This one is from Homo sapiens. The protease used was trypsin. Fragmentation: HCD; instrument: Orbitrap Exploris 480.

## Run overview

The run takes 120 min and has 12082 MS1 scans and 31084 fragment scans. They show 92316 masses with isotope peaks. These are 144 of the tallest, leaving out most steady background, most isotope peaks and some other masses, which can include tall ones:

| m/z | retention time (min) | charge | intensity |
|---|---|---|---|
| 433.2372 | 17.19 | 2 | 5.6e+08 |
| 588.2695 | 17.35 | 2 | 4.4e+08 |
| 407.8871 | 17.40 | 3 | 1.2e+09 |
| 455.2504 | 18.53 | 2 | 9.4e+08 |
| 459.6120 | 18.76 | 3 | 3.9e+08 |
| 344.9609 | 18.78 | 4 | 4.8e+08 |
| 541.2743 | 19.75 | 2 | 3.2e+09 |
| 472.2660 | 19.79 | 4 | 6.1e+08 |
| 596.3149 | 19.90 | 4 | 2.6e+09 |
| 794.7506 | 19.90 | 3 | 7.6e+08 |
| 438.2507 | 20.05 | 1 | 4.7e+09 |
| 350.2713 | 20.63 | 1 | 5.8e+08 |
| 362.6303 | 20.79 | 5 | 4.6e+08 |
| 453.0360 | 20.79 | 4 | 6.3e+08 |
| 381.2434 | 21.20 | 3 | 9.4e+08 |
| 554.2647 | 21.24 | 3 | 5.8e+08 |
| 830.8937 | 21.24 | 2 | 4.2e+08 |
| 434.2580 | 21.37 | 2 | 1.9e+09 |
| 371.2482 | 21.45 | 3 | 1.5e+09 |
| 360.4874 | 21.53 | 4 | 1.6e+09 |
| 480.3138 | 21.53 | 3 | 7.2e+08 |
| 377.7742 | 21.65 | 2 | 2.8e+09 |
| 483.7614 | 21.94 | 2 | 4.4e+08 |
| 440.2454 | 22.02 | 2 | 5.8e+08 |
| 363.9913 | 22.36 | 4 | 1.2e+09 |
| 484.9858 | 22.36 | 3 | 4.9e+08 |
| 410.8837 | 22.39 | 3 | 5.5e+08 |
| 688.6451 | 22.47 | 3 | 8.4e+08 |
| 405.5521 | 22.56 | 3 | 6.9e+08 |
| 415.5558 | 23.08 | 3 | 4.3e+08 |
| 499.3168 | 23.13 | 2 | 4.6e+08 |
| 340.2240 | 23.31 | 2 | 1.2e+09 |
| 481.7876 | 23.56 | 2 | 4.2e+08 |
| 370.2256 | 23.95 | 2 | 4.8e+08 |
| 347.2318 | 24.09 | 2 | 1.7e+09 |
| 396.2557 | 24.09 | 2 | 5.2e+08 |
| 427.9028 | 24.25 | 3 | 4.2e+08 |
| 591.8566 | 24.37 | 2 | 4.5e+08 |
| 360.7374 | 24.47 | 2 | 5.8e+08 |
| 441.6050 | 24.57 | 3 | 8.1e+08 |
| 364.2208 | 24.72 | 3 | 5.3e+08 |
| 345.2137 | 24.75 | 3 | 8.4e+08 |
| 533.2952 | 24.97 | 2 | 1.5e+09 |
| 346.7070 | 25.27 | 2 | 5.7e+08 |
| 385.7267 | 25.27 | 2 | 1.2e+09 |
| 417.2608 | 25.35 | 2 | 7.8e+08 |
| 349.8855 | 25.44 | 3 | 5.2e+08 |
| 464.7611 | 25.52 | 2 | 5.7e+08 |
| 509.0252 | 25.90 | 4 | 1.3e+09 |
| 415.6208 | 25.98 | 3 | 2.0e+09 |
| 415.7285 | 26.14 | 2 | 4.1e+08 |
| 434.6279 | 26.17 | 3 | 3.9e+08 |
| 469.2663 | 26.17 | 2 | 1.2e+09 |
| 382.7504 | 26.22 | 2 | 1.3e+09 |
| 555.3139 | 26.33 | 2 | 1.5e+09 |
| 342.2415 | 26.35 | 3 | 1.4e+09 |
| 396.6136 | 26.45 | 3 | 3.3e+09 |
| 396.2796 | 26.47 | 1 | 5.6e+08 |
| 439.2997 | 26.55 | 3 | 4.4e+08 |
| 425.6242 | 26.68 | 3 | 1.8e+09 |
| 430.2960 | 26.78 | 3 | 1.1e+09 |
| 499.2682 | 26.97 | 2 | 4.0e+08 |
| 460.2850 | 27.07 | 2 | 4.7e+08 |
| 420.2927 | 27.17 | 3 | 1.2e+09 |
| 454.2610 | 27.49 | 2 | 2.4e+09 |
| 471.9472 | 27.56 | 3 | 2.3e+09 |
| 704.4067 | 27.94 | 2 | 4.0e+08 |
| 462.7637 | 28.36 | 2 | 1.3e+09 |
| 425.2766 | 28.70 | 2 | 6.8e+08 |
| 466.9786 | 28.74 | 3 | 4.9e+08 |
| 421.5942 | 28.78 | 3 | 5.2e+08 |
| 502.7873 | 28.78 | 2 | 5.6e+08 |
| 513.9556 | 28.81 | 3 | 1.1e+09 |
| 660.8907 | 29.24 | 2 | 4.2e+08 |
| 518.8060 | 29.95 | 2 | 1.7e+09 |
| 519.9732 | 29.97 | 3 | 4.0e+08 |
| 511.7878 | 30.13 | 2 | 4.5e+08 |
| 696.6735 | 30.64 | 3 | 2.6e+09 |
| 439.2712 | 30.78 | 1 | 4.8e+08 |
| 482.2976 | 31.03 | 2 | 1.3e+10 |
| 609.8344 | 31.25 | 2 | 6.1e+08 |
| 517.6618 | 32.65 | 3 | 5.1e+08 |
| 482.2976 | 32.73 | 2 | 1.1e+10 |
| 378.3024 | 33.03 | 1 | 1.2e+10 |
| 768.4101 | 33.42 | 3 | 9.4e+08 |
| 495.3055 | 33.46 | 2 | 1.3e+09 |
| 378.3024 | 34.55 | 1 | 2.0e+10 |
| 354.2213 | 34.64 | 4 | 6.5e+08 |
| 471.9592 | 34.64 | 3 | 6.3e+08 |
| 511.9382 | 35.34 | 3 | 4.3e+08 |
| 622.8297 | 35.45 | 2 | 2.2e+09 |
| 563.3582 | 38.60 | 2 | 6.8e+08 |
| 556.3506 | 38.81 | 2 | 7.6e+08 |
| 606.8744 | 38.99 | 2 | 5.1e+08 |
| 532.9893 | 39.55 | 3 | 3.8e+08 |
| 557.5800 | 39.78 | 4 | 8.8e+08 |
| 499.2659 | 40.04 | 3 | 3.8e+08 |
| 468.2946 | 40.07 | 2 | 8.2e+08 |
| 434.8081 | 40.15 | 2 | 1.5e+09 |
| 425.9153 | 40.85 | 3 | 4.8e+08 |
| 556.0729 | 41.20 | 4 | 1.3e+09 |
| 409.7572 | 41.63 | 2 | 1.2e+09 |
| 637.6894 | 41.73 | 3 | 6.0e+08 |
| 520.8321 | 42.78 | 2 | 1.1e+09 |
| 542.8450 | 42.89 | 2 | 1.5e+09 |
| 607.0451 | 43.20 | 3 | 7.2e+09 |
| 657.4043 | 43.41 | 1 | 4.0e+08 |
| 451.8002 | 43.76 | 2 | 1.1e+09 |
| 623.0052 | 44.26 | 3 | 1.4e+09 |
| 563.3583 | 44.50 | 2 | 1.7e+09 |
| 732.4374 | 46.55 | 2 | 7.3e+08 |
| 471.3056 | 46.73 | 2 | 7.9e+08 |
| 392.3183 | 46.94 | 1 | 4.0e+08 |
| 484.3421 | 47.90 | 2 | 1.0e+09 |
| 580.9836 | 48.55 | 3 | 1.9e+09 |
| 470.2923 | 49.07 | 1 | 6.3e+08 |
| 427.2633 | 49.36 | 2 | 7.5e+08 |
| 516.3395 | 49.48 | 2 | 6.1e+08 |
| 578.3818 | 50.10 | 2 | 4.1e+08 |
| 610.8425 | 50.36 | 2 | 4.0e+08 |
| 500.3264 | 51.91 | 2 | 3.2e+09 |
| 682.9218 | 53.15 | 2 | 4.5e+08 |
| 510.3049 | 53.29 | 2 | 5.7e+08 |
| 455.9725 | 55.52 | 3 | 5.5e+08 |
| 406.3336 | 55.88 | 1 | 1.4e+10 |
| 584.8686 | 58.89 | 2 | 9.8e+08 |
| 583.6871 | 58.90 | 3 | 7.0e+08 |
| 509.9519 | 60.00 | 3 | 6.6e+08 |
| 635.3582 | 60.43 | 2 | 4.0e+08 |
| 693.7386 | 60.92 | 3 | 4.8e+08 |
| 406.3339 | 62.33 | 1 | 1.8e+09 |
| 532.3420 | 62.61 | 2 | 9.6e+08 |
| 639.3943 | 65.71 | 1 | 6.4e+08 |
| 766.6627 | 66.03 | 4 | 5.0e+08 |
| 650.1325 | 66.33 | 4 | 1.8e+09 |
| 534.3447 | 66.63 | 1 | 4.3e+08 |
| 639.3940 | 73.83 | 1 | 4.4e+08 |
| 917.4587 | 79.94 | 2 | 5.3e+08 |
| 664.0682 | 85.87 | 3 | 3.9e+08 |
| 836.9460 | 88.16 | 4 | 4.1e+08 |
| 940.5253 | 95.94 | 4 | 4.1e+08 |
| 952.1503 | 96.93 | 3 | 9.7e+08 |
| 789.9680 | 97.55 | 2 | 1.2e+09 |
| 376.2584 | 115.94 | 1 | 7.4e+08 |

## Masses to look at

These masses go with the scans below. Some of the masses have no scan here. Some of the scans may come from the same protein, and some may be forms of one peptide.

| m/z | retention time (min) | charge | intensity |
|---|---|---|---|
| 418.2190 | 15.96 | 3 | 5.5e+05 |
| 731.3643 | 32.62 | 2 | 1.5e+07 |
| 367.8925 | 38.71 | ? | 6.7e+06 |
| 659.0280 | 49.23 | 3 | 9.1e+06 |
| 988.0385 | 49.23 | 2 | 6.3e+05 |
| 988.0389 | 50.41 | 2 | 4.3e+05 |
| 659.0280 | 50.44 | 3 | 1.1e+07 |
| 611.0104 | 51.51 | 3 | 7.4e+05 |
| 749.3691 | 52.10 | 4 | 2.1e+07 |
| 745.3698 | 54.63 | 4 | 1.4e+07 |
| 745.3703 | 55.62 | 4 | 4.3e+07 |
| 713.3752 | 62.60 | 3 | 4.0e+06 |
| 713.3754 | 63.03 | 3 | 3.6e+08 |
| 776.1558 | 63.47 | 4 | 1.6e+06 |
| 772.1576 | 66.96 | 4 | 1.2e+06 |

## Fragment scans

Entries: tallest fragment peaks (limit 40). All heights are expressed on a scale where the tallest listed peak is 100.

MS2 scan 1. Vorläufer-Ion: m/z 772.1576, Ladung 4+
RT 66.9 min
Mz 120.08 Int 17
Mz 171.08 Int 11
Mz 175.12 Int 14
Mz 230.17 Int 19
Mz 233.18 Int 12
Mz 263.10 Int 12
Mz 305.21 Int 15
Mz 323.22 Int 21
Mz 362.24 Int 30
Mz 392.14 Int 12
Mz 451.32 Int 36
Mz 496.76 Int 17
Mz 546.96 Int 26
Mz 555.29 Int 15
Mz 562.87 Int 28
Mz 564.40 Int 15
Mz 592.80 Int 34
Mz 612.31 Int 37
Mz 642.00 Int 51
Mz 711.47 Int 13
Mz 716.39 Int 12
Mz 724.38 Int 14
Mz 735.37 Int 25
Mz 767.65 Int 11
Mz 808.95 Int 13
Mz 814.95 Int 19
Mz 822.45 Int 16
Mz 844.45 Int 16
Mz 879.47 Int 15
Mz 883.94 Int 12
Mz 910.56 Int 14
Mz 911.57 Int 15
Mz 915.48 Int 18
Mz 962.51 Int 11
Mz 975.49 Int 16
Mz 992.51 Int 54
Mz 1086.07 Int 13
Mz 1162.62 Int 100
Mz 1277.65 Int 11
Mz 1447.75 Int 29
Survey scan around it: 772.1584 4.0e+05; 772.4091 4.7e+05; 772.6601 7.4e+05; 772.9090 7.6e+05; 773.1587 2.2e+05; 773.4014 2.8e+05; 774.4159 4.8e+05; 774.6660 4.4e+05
Top candidate: (+304.21)-GPVGPSGPPGK(+304.21)DGTSGHP(+15.99)GPIGP(+15.99)P(+15.99)GPR (prob. 20%); (+304.21)-GPVGPSGPPGK(+304.21)DGTSGHP(+15.99)GPIGPP(+15.99)GP(+15.99)R (prob. 20%)
These differ only in where the modification sits.
From: Collagen alpha-1(III) chain (COL3A1, P02461), if the peptide is right
Ions assigned, taking the likeliest candidate: 175.12 is y1, 305.21 is whole tag, 362.24 is b1, 496.76 is y10++, 555.29 is y5, 612.31 is y6, 767.65 is precursor-H2O++++, 822.45 is y8, 844.45 is b22+++, 879.47 is y9, 975.49 is y10-NH3, 992.51 is y10, 1447.75 is b26-NH3++

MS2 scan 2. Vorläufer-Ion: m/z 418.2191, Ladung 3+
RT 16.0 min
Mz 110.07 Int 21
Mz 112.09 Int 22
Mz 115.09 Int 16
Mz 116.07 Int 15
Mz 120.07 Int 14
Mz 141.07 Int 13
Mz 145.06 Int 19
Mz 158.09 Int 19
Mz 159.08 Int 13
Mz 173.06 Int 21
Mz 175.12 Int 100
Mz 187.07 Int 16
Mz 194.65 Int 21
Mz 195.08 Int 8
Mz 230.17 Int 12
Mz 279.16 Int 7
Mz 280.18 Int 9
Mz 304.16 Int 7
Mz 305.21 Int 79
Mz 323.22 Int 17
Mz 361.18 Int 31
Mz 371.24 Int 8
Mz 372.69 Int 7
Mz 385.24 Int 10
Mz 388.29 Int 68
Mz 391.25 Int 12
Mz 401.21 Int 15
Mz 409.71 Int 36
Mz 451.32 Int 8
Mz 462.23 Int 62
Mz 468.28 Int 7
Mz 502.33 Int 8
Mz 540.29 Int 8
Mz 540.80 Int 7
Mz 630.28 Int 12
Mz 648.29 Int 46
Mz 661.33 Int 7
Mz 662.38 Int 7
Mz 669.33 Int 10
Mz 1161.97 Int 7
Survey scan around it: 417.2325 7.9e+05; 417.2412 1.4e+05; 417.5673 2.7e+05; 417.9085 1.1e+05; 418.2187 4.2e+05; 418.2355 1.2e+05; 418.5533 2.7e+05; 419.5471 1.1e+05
Top candidate: GDK(+304.21)GETGER (prob. 99%)
From: Collagen alpha-1(III) chain (COL3A1, P02461)
Ions assigned: 112.09 is R-NH3 immonium, 141.07 is int TG-H2O, 145.06 is a2, 158.09 is y1-NH3, 159.08 is int TG, 173.06 is b2, 175.12 is y1, 187.07 is int GE, 304.16 is y2, 305.21 is whole tag, 361.18 is y3, 462.23 is y4, 540.80 is y7++, 630.28 is y6-H2O, 648.29 is y6, 662.38 is b4

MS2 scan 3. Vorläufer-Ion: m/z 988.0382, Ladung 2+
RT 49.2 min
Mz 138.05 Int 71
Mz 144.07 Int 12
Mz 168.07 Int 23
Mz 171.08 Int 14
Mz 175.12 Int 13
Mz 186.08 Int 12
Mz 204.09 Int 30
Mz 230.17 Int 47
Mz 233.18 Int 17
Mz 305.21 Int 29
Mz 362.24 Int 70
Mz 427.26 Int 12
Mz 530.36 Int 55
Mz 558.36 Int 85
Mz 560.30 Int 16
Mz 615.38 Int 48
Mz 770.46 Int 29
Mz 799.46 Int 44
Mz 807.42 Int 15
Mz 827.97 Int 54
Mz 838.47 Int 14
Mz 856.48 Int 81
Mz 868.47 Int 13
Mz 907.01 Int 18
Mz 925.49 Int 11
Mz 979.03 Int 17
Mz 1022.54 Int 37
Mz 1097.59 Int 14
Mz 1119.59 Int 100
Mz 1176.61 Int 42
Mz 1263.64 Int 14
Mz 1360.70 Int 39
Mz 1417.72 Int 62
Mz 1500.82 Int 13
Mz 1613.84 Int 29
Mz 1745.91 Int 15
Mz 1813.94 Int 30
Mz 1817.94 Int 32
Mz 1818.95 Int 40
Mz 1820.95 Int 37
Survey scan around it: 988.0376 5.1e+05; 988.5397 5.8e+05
Top candidate: (+304.21)-GPVGPSGPPGK(+304.21)DGTSG (prob. 99%)
From: Collagen alpha-1(III) chain (COL3A1, P02461)
Ions assigned: 305.21 is whole tag, 362.24 is b1, 530.36 is a3, 558.36 is b3, 560.30 is y9++, 615.38 is b4, 770.46 is b11++, 799.46 is b6, 807.42 is y15++, 827.97 is b12++, 838.47 is b7-H2O, 856.48 is b7, 868.47 is y6, 907.01 is b14++, 925.49 is y7, 979.03 is precursor-H2O++, 1022.54 is y8, 1119.59 is y9, 1176.61 is y10, 1263.64 is y11, 1360.70 is y12, 1417.72 is y13, 1613.84 is y15

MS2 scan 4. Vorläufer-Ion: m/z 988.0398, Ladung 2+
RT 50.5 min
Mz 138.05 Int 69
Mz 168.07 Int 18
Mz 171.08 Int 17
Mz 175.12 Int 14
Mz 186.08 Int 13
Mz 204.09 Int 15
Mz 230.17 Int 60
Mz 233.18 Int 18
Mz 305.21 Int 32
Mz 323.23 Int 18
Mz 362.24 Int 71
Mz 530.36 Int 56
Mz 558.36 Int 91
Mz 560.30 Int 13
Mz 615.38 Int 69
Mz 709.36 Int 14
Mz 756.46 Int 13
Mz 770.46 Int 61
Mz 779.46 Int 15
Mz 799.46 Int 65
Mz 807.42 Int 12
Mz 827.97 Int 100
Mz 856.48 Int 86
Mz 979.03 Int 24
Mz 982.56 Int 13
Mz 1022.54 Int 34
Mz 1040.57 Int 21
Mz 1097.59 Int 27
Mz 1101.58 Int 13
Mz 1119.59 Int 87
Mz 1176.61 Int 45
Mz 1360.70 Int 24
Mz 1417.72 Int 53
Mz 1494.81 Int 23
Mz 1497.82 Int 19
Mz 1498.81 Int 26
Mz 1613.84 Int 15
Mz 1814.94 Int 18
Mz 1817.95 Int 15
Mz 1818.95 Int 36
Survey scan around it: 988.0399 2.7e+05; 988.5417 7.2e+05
The same precursor as scan 3. Recurring here: that scan's y8, y9, y9++, y10, y12, y13, y15 and y15++.
Top candidate: (+304.21)-GPVGPSGPPGK(+304.21)DGTSG (prob. 99%)
From: Collagen alpha-1(III) chain (COL3A1, P02461)
Ions assigned: 305.21 is whole tag, 362.24 is b1, 530.36 is a3, 558.36 is b3, 560.30 is y9++, 615.38 is b4, 709.36 is y13++, 770.46 is b11++, 799.46 is b6, 807.42 is y15++, 827.97 is b12++, 856.48 is b7, 979.03 is precursor-H2O++, 1022.54 is y8, 1101.58 is y9-H2O, 1119.59 is y9, 1176.61 is y10, 1360.70 is y12, 1417.72 is y13, 1613.84 is y15

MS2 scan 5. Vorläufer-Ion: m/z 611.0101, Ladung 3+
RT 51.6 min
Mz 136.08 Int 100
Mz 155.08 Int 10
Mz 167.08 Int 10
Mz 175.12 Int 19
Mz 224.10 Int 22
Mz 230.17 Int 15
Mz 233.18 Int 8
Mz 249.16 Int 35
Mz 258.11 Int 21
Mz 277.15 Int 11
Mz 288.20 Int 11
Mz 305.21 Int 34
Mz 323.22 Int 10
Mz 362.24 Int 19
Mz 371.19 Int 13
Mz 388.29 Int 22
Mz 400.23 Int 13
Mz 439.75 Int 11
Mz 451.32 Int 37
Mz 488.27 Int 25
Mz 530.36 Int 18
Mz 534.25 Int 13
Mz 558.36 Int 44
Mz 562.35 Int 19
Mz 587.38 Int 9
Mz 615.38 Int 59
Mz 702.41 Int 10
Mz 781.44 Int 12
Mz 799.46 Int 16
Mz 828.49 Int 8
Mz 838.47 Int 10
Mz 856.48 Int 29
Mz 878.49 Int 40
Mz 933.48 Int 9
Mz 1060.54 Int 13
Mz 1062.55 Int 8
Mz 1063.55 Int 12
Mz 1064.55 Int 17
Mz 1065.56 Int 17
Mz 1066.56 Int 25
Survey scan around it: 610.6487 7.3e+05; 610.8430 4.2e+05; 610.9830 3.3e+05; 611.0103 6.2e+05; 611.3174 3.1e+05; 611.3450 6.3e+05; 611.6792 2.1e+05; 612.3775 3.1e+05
Compared with scan 3, the neutral mass is about 144.05 Da lighter. The peaks in common include that scan's b1, b3, b4, b6 and b7. Moved by the same mass, divided by the ion's charge: that scan's y7 to 781.44 (y5 here), y8 to 878.49 (y6 here), y9++ to 488.27 (y7++ here).
Top candidate: (+304.21)-GPVGPSGPPGK(+304.21)DGT (prob. 99%)
From: Collagen alpha-1(III) chain (COL3A1, P02461)
Ions assigned: 305.21 is whole tag, 362.24 is b1, 439.75 is y6++, 488.27 is y7++, 530.36 is a3, 558.36 is b3, 587.38 is a4, 615.38 is b4, 702.41 is int PGK(+304.21)D, 781.44 is y5, 799.46 is b6, 828.49 is a7, 838.47 is b7-H2O, 856.48 is b7, 878.49 is y6

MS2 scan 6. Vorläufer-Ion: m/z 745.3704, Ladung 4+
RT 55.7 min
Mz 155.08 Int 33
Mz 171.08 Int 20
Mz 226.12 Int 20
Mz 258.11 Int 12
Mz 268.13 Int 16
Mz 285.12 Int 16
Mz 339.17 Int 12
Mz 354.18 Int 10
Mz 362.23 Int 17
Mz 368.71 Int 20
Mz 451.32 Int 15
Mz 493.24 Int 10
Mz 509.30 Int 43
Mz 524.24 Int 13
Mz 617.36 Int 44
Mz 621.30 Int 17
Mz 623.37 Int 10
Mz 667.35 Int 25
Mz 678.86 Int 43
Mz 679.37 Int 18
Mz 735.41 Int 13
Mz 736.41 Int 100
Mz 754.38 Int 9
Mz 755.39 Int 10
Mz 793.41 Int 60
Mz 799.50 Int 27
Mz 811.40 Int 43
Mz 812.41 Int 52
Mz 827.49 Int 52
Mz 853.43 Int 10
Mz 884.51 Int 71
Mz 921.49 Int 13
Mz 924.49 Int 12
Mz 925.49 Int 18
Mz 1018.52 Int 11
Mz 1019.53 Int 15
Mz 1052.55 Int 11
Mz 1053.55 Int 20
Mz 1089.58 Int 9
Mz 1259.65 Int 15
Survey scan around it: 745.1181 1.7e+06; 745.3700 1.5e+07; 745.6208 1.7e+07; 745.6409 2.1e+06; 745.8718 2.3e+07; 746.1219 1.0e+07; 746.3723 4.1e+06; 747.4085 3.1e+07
Top candidate: (+304.21)-GFP(+15.99)GNPGAP(+15.99)GSP(+15.99)GPAGQQGAIGSP(+15.99)GPAGPR (prob. 30%)
From: Collagen alpha-1(III) chain (COL3A1, P02461), if the peptide is right
Ions assigned: 226.12 is int PGA, 258.11 is int P(+15.99)GS, 268.13 is int P(+15.99)GP, 285.12 is int P(+15.99)GN, 339.17 is int PGAP(+15.99), 354.18 is int PAGQ, 362.23 is b1, 493.24 is int P(+15.99)GPAGP, 509.30 is b2, 524.24 is int P(+15.99)GPAGQ, 667.35 is y7, 679.37 is b4, 754.38 is y8, 793.41 is b5, 811.40 is y9, 924.49 is y10, 1018.52 is b8, 1052.55 is y12

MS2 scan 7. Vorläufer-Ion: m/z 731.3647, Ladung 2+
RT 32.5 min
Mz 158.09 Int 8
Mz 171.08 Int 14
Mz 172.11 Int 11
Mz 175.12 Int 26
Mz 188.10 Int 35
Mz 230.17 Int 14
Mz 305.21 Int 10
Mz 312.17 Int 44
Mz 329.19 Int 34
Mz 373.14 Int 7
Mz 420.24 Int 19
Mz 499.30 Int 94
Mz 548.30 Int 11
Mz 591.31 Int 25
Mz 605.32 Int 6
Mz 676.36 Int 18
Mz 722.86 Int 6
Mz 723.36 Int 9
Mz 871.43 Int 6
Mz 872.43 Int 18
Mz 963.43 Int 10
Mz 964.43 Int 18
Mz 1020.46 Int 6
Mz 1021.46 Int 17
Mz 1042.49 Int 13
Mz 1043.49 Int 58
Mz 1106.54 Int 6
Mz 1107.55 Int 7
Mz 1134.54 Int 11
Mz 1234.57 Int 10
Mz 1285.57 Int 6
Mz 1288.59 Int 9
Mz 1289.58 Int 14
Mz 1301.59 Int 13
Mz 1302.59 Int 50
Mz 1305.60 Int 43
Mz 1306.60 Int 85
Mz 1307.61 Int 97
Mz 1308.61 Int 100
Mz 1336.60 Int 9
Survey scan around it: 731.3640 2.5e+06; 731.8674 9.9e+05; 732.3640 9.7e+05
Top candidate: (+304.21)-DGNP(+15.99)GSDGLPGR (prob. 70%)
From: Collagen alpha-1(III) chain (COL3A1, P02461), if the peptide is right
Ions assigned: 158.09 is y1-NH3, 175.12 is y1, 305.21 is whole tag, 312.17 is y3-NH3, 329.19 is y3, 373.14 is int P(+15.99)GSD, 420.24 is b1, 499.30 is y5, 591.31 is b3, 871.43 is y9, 963.43 is b7, 1020.46 is b8, 1042.49 is y11

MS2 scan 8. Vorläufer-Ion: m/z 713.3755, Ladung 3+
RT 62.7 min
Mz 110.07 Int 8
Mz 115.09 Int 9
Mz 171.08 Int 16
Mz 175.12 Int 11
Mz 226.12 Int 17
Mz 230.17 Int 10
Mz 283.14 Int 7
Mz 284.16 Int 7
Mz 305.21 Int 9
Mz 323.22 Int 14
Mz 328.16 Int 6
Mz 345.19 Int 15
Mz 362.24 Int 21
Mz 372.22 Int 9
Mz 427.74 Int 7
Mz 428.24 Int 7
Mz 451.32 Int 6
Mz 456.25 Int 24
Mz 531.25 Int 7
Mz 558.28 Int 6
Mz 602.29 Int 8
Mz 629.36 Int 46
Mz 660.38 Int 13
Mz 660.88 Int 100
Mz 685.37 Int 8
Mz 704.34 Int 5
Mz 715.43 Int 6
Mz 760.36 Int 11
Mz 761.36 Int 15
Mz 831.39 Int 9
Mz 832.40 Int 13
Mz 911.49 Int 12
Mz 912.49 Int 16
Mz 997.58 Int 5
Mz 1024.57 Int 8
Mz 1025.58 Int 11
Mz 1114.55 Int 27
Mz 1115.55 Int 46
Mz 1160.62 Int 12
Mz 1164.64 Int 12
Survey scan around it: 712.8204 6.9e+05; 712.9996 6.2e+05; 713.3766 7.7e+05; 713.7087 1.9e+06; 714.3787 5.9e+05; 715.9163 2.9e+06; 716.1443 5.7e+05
Top candidate: (+304.21)-GPP(+15.99)GPQGLP(+15.99)GLAGTAGEP(+15.99)GR (prob. 70%)
From: Collagen alpha-1(III) chain (COL3A1, P02461), if the peptide is right
Ions assigned: 175.12 is y1, 283.14 is int GPQ, 284.16 is int GLP(+15.99), 305.21 is whole tag, 328.16 is y3-NH3, 345.19 is y3, 362.24 is b1, 531.25 is y5, 602.29 is y6, 629.36 is b4, 760.36 is y8, 831.39 is y9, 911.49 is b7, 1024.57 is b8, 1114.55 is y12

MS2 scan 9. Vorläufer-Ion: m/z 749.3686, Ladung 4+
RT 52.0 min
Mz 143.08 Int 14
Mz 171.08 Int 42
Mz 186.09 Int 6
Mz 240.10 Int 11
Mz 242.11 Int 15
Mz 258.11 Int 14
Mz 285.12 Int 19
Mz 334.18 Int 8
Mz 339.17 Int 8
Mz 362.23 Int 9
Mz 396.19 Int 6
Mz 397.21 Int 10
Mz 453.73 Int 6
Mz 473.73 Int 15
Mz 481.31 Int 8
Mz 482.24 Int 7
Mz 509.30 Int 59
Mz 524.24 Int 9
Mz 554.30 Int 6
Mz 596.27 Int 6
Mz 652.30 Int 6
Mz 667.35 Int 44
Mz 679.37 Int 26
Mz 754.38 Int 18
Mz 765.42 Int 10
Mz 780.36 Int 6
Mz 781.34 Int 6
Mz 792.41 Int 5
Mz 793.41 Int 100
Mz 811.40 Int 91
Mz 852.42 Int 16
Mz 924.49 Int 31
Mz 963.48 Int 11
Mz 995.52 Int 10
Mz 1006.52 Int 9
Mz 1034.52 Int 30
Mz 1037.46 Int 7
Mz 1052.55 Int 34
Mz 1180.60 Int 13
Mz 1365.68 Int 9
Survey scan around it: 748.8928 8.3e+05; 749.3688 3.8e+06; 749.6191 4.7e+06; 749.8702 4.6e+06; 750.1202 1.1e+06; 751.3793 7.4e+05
Top candidate: (+304.21)-GFP(+15.99)GNP(+15.99)GAP(+15.99)GSP(+15.99)GPAGQQGAIGSP(+15.99)GPAGPR (prob. 65%)
From: Collagen alpha-1(III) chain (COL3A1, P02461), if the peptide is right
Ions assigned: 143.08 is int P(+15.99)G-CO, 171.08 is int P(+15.99)G, 186.09 is int GQ, 240.10 is int P(+15.99)GS-H2O, 242.11 is int P(+15.99)GA, 258.11 is int P(+15.99)GS, 285.12 is int P(+15.99)GN, 334.18 is y7++, 339.17 is int P(+15.99)GPA, 362.23 is b1, 396.19 is int P(+15.99)GPAG, 481.31 is a2, 509.30 is b2, 524.24 is int P(+15.99)GPAGQ, 554.30 is y6, 667.35 is y7, 679.37 is b4, 754.38 is y8, 765.42 is a5, 793.41 is b5, 811.40 is y9, 852.42 is y19++, 924.49 is y10, 963.48 is b7, 995.52 is y11, 1006.52 is a8, 1034.52 is b8, 1052.55 is y12, 1180.60 is y13, 1365.68 is y15

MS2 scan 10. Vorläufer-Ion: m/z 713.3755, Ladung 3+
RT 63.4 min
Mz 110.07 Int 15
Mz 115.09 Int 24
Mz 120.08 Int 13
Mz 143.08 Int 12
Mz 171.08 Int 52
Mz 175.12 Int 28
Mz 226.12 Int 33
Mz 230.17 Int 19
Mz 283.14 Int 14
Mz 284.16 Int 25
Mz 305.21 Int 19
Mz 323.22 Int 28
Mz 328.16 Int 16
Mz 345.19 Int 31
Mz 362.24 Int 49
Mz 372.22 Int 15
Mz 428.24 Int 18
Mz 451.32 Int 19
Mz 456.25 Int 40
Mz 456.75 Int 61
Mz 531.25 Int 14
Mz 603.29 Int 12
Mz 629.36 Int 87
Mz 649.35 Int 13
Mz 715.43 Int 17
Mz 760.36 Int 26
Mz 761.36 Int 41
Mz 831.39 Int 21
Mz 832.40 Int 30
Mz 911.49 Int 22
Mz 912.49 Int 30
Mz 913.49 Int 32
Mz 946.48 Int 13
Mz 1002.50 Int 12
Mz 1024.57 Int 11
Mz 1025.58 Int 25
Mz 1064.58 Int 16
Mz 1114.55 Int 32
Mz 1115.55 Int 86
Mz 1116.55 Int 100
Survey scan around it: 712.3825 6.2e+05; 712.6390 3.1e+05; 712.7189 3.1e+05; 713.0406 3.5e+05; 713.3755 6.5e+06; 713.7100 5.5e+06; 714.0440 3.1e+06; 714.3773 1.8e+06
Top candidate: (+304.21)-GPP(+15.99)GPQGLP(+15.99)GLAGTAGEP(+15.99)GR (prob. 35%)
From: Collagen alpha-1(III) chain (COL3A1, P02461), if the peptide is right
Ions assigned: 175.12 is y1, 283.14 is int GPQ, 284.16 is int GLP(+15.99), 305.21 is whole tag, 328.16 is y3-NH3, 345.19 is y3, 362.24 is b1, 531.25 is y5, 629.36 is b4, 760.36 is y8, 831.39 is y9, 911.49 is b7, 1024.57 is b8, 1114.55 is y12

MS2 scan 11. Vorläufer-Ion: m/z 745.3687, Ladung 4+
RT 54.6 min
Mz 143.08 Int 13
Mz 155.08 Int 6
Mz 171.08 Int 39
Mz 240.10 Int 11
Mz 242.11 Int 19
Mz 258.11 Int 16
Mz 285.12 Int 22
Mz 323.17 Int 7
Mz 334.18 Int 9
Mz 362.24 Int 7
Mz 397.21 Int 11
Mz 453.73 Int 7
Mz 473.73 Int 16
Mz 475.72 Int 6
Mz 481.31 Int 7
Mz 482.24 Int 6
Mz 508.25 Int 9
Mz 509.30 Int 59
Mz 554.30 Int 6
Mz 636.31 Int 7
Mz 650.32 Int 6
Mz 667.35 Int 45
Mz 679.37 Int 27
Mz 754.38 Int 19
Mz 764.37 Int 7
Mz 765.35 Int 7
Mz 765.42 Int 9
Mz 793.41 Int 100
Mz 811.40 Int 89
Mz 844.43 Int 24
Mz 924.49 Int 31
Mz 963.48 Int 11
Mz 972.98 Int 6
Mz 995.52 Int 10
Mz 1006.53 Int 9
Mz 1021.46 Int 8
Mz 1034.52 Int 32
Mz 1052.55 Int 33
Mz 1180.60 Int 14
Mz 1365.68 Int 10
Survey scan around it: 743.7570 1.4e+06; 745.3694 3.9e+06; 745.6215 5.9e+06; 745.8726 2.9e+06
Top candidate: (+304.21)-GFP(+15.99)GNP(+15.99)GAP(+15.99)GSPGPAGQQGAIGSP(+15.99)GPAGPR (prob. 65%); (+304.21)-GFP(+15.99)GNP(+15.99)GAPGSP(+15.99)GPAGQQGAIGSP(+15.99)GPAGPR (prob. 5%)
These differ only in where the modification sits.
From: Collagen alpha-1(III) chain (COL3A1, P02461), if the peptide is right
Ions assigned, taking the likeliest candidate: 143.08 is int P(+15.99)G-CO, 155.08 is int PG, 171.08 is int P(+15.99)G, 240.10 is int P(+15.99)GS-H2O, 242.11 is int P(+15.99)GA, 258.11 is int P(+15.99)GS, 285.12 is int P(+15.99)GN, 323.17 is int PGPA, 334.18 is y7++, 362.24 is b1, 481.31 is a2, 508.25 is int PGPAGQ, 509.30 is b2, 554.30 is y6, 650.32 is y7-NH3, 667.35 is y7, 679.37 is b4, 754.38 is y8, 765.42 is a5, 793.41 is b5, 811.40 is y9, 844.43 is y19++, 924.49 is y10, 963.48 is b7, 972.98 is y22++, 995.52 is y11, 1006.53 is a8, 1034.52 is b8, 1052.55 is y12, 1180.60 is y13, 1365.68 is y15

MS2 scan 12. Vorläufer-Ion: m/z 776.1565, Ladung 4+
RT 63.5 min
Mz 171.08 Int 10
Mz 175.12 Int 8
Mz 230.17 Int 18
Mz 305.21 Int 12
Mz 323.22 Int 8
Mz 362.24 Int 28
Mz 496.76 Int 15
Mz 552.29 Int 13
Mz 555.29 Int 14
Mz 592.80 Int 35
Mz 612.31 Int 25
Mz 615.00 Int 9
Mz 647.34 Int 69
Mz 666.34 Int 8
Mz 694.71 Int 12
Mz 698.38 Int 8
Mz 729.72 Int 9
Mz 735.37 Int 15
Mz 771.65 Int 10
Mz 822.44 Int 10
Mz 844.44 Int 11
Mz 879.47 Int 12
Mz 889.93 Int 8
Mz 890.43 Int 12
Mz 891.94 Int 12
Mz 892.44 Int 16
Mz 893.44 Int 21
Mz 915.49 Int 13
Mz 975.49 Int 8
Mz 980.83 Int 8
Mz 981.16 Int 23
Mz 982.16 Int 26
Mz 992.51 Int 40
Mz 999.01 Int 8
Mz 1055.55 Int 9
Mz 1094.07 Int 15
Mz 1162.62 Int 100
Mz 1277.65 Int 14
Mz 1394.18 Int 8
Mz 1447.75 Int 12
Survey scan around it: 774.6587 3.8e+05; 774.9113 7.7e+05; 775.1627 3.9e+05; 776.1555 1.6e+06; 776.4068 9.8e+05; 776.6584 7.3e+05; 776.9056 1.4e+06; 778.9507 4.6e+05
Top candidate: (+304.21)-GPVGPSGPP(+15.99)GK(+304.21)DGTSGHP(+15.99)GPIGP(+15.99)P(+15.99)GPR (prob. 30%)
From: Collagen alpha-1(III) chain (COL3A1, P02461), if the peptide is right
Ions assigned: 175.12 is y1, 305.21 is whole tag, 362.24 is b1, 496.76 is y10++, 555.29 is y5, 612.31 is y6, 771.65 is precursor-H2O++++, 822.44 is y8, 879.47 is y9, 975.49 is y10-NH3, 992.51 is y10, 1055.55 is b17++

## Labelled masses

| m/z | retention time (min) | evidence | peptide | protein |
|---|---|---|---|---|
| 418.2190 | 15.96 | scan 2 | GDK(+304.21)GETGER | COL3A1 |
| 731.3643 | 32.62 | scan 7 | (+304.21)-DGNP(+15.99)GSDGLPGR (uncertain) | COL3A1, if the peptide is right |
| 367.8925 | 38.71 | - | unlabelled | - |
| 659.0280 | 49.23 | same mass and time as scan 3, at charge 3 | (+304.21)-GPVGPSGPPGK(+304.21)DGTSG | COL3A1 |
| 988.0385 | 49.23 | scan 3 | (+304.21)-GPVGPSGPPGK(+304.21)DGTSG | COL3A1 |
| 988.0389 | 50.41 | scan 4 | (+304.21)-GPVGPSGPPGK(+304.21)DGTSG | COL3A1 |
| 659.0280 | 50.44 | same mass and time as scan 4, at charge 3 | (+304.21)-GPVGPSGPPGK(+304.21)DGTSG | COL3A1 |
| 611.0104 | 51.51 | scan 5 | (+304.21)-GPVGPSGPPGK(+304.21)DGT | COL3A1 |
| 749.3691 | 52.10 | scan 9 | (+304.21)-GFP(+15.99)GNP(+15.99)GAP(+15.99)GSP(+15.99)GPAGQQGAIGSP(+15.99)GPAGPR (uncertain) | COL3A1, if the peptide is right |
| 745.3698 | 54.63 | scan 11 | (+304.21)-GFP(+15.99)GNP(+15.99)GAP(+15.99)GSPGPAGQQGAIGSP(+15.99)GPAGPR (uncertain) | COL3A1, if the peptide is right |
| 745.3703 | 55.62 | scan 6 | (+304.21)-GFP(+15.99)GNPGAP(+15.99)GSP(+15.99)GPAGQQGAIGSP(+15.99)GPAGPR (only a guess) | COL3A1, if the peptide is right |
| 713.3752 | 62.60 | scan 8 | (+304.21)-GPP(+15.99)GPQGLP(+15.99)GLAGTAGEP(+15.99)GR (uncertain) | COL3A1, if the peptide is right |
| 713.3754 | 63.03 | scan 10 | (+304.21)-GPP(+15.99)GPQGLP(+15.99)GLAGTAGEP(+15.99)GR (only a guess) | COL3A1, if the peptide is right |
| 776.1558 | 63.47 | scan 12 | (+304.21)-GPVGPSGPP(+15.99)GK(+304.21)DGTSGHP(+15.99)GPIGP(+15.99)P(+15.99)GPR (only a guess) | COL3A1, if the peptide is right |
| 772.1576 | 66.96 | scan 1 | (+304.21)-GPVGPSGPPGK(+304.21)DGTSGHP(+15.99)GPIGP(+15.99)P(+15.99)GPR (only a guess) | COL3A1, if the peptide is right |

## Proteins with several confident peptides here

- Scans 2, 3, 4 and 5: 3 peptides of Collagen alpha-1(III) chain (COL3A1, P02461). These scans cover residues 1092-1100 and 1140-1155 of its 1466 residues. Scans 1, 6, 7, 8, 9, 10, 11 and 12 may belong here too.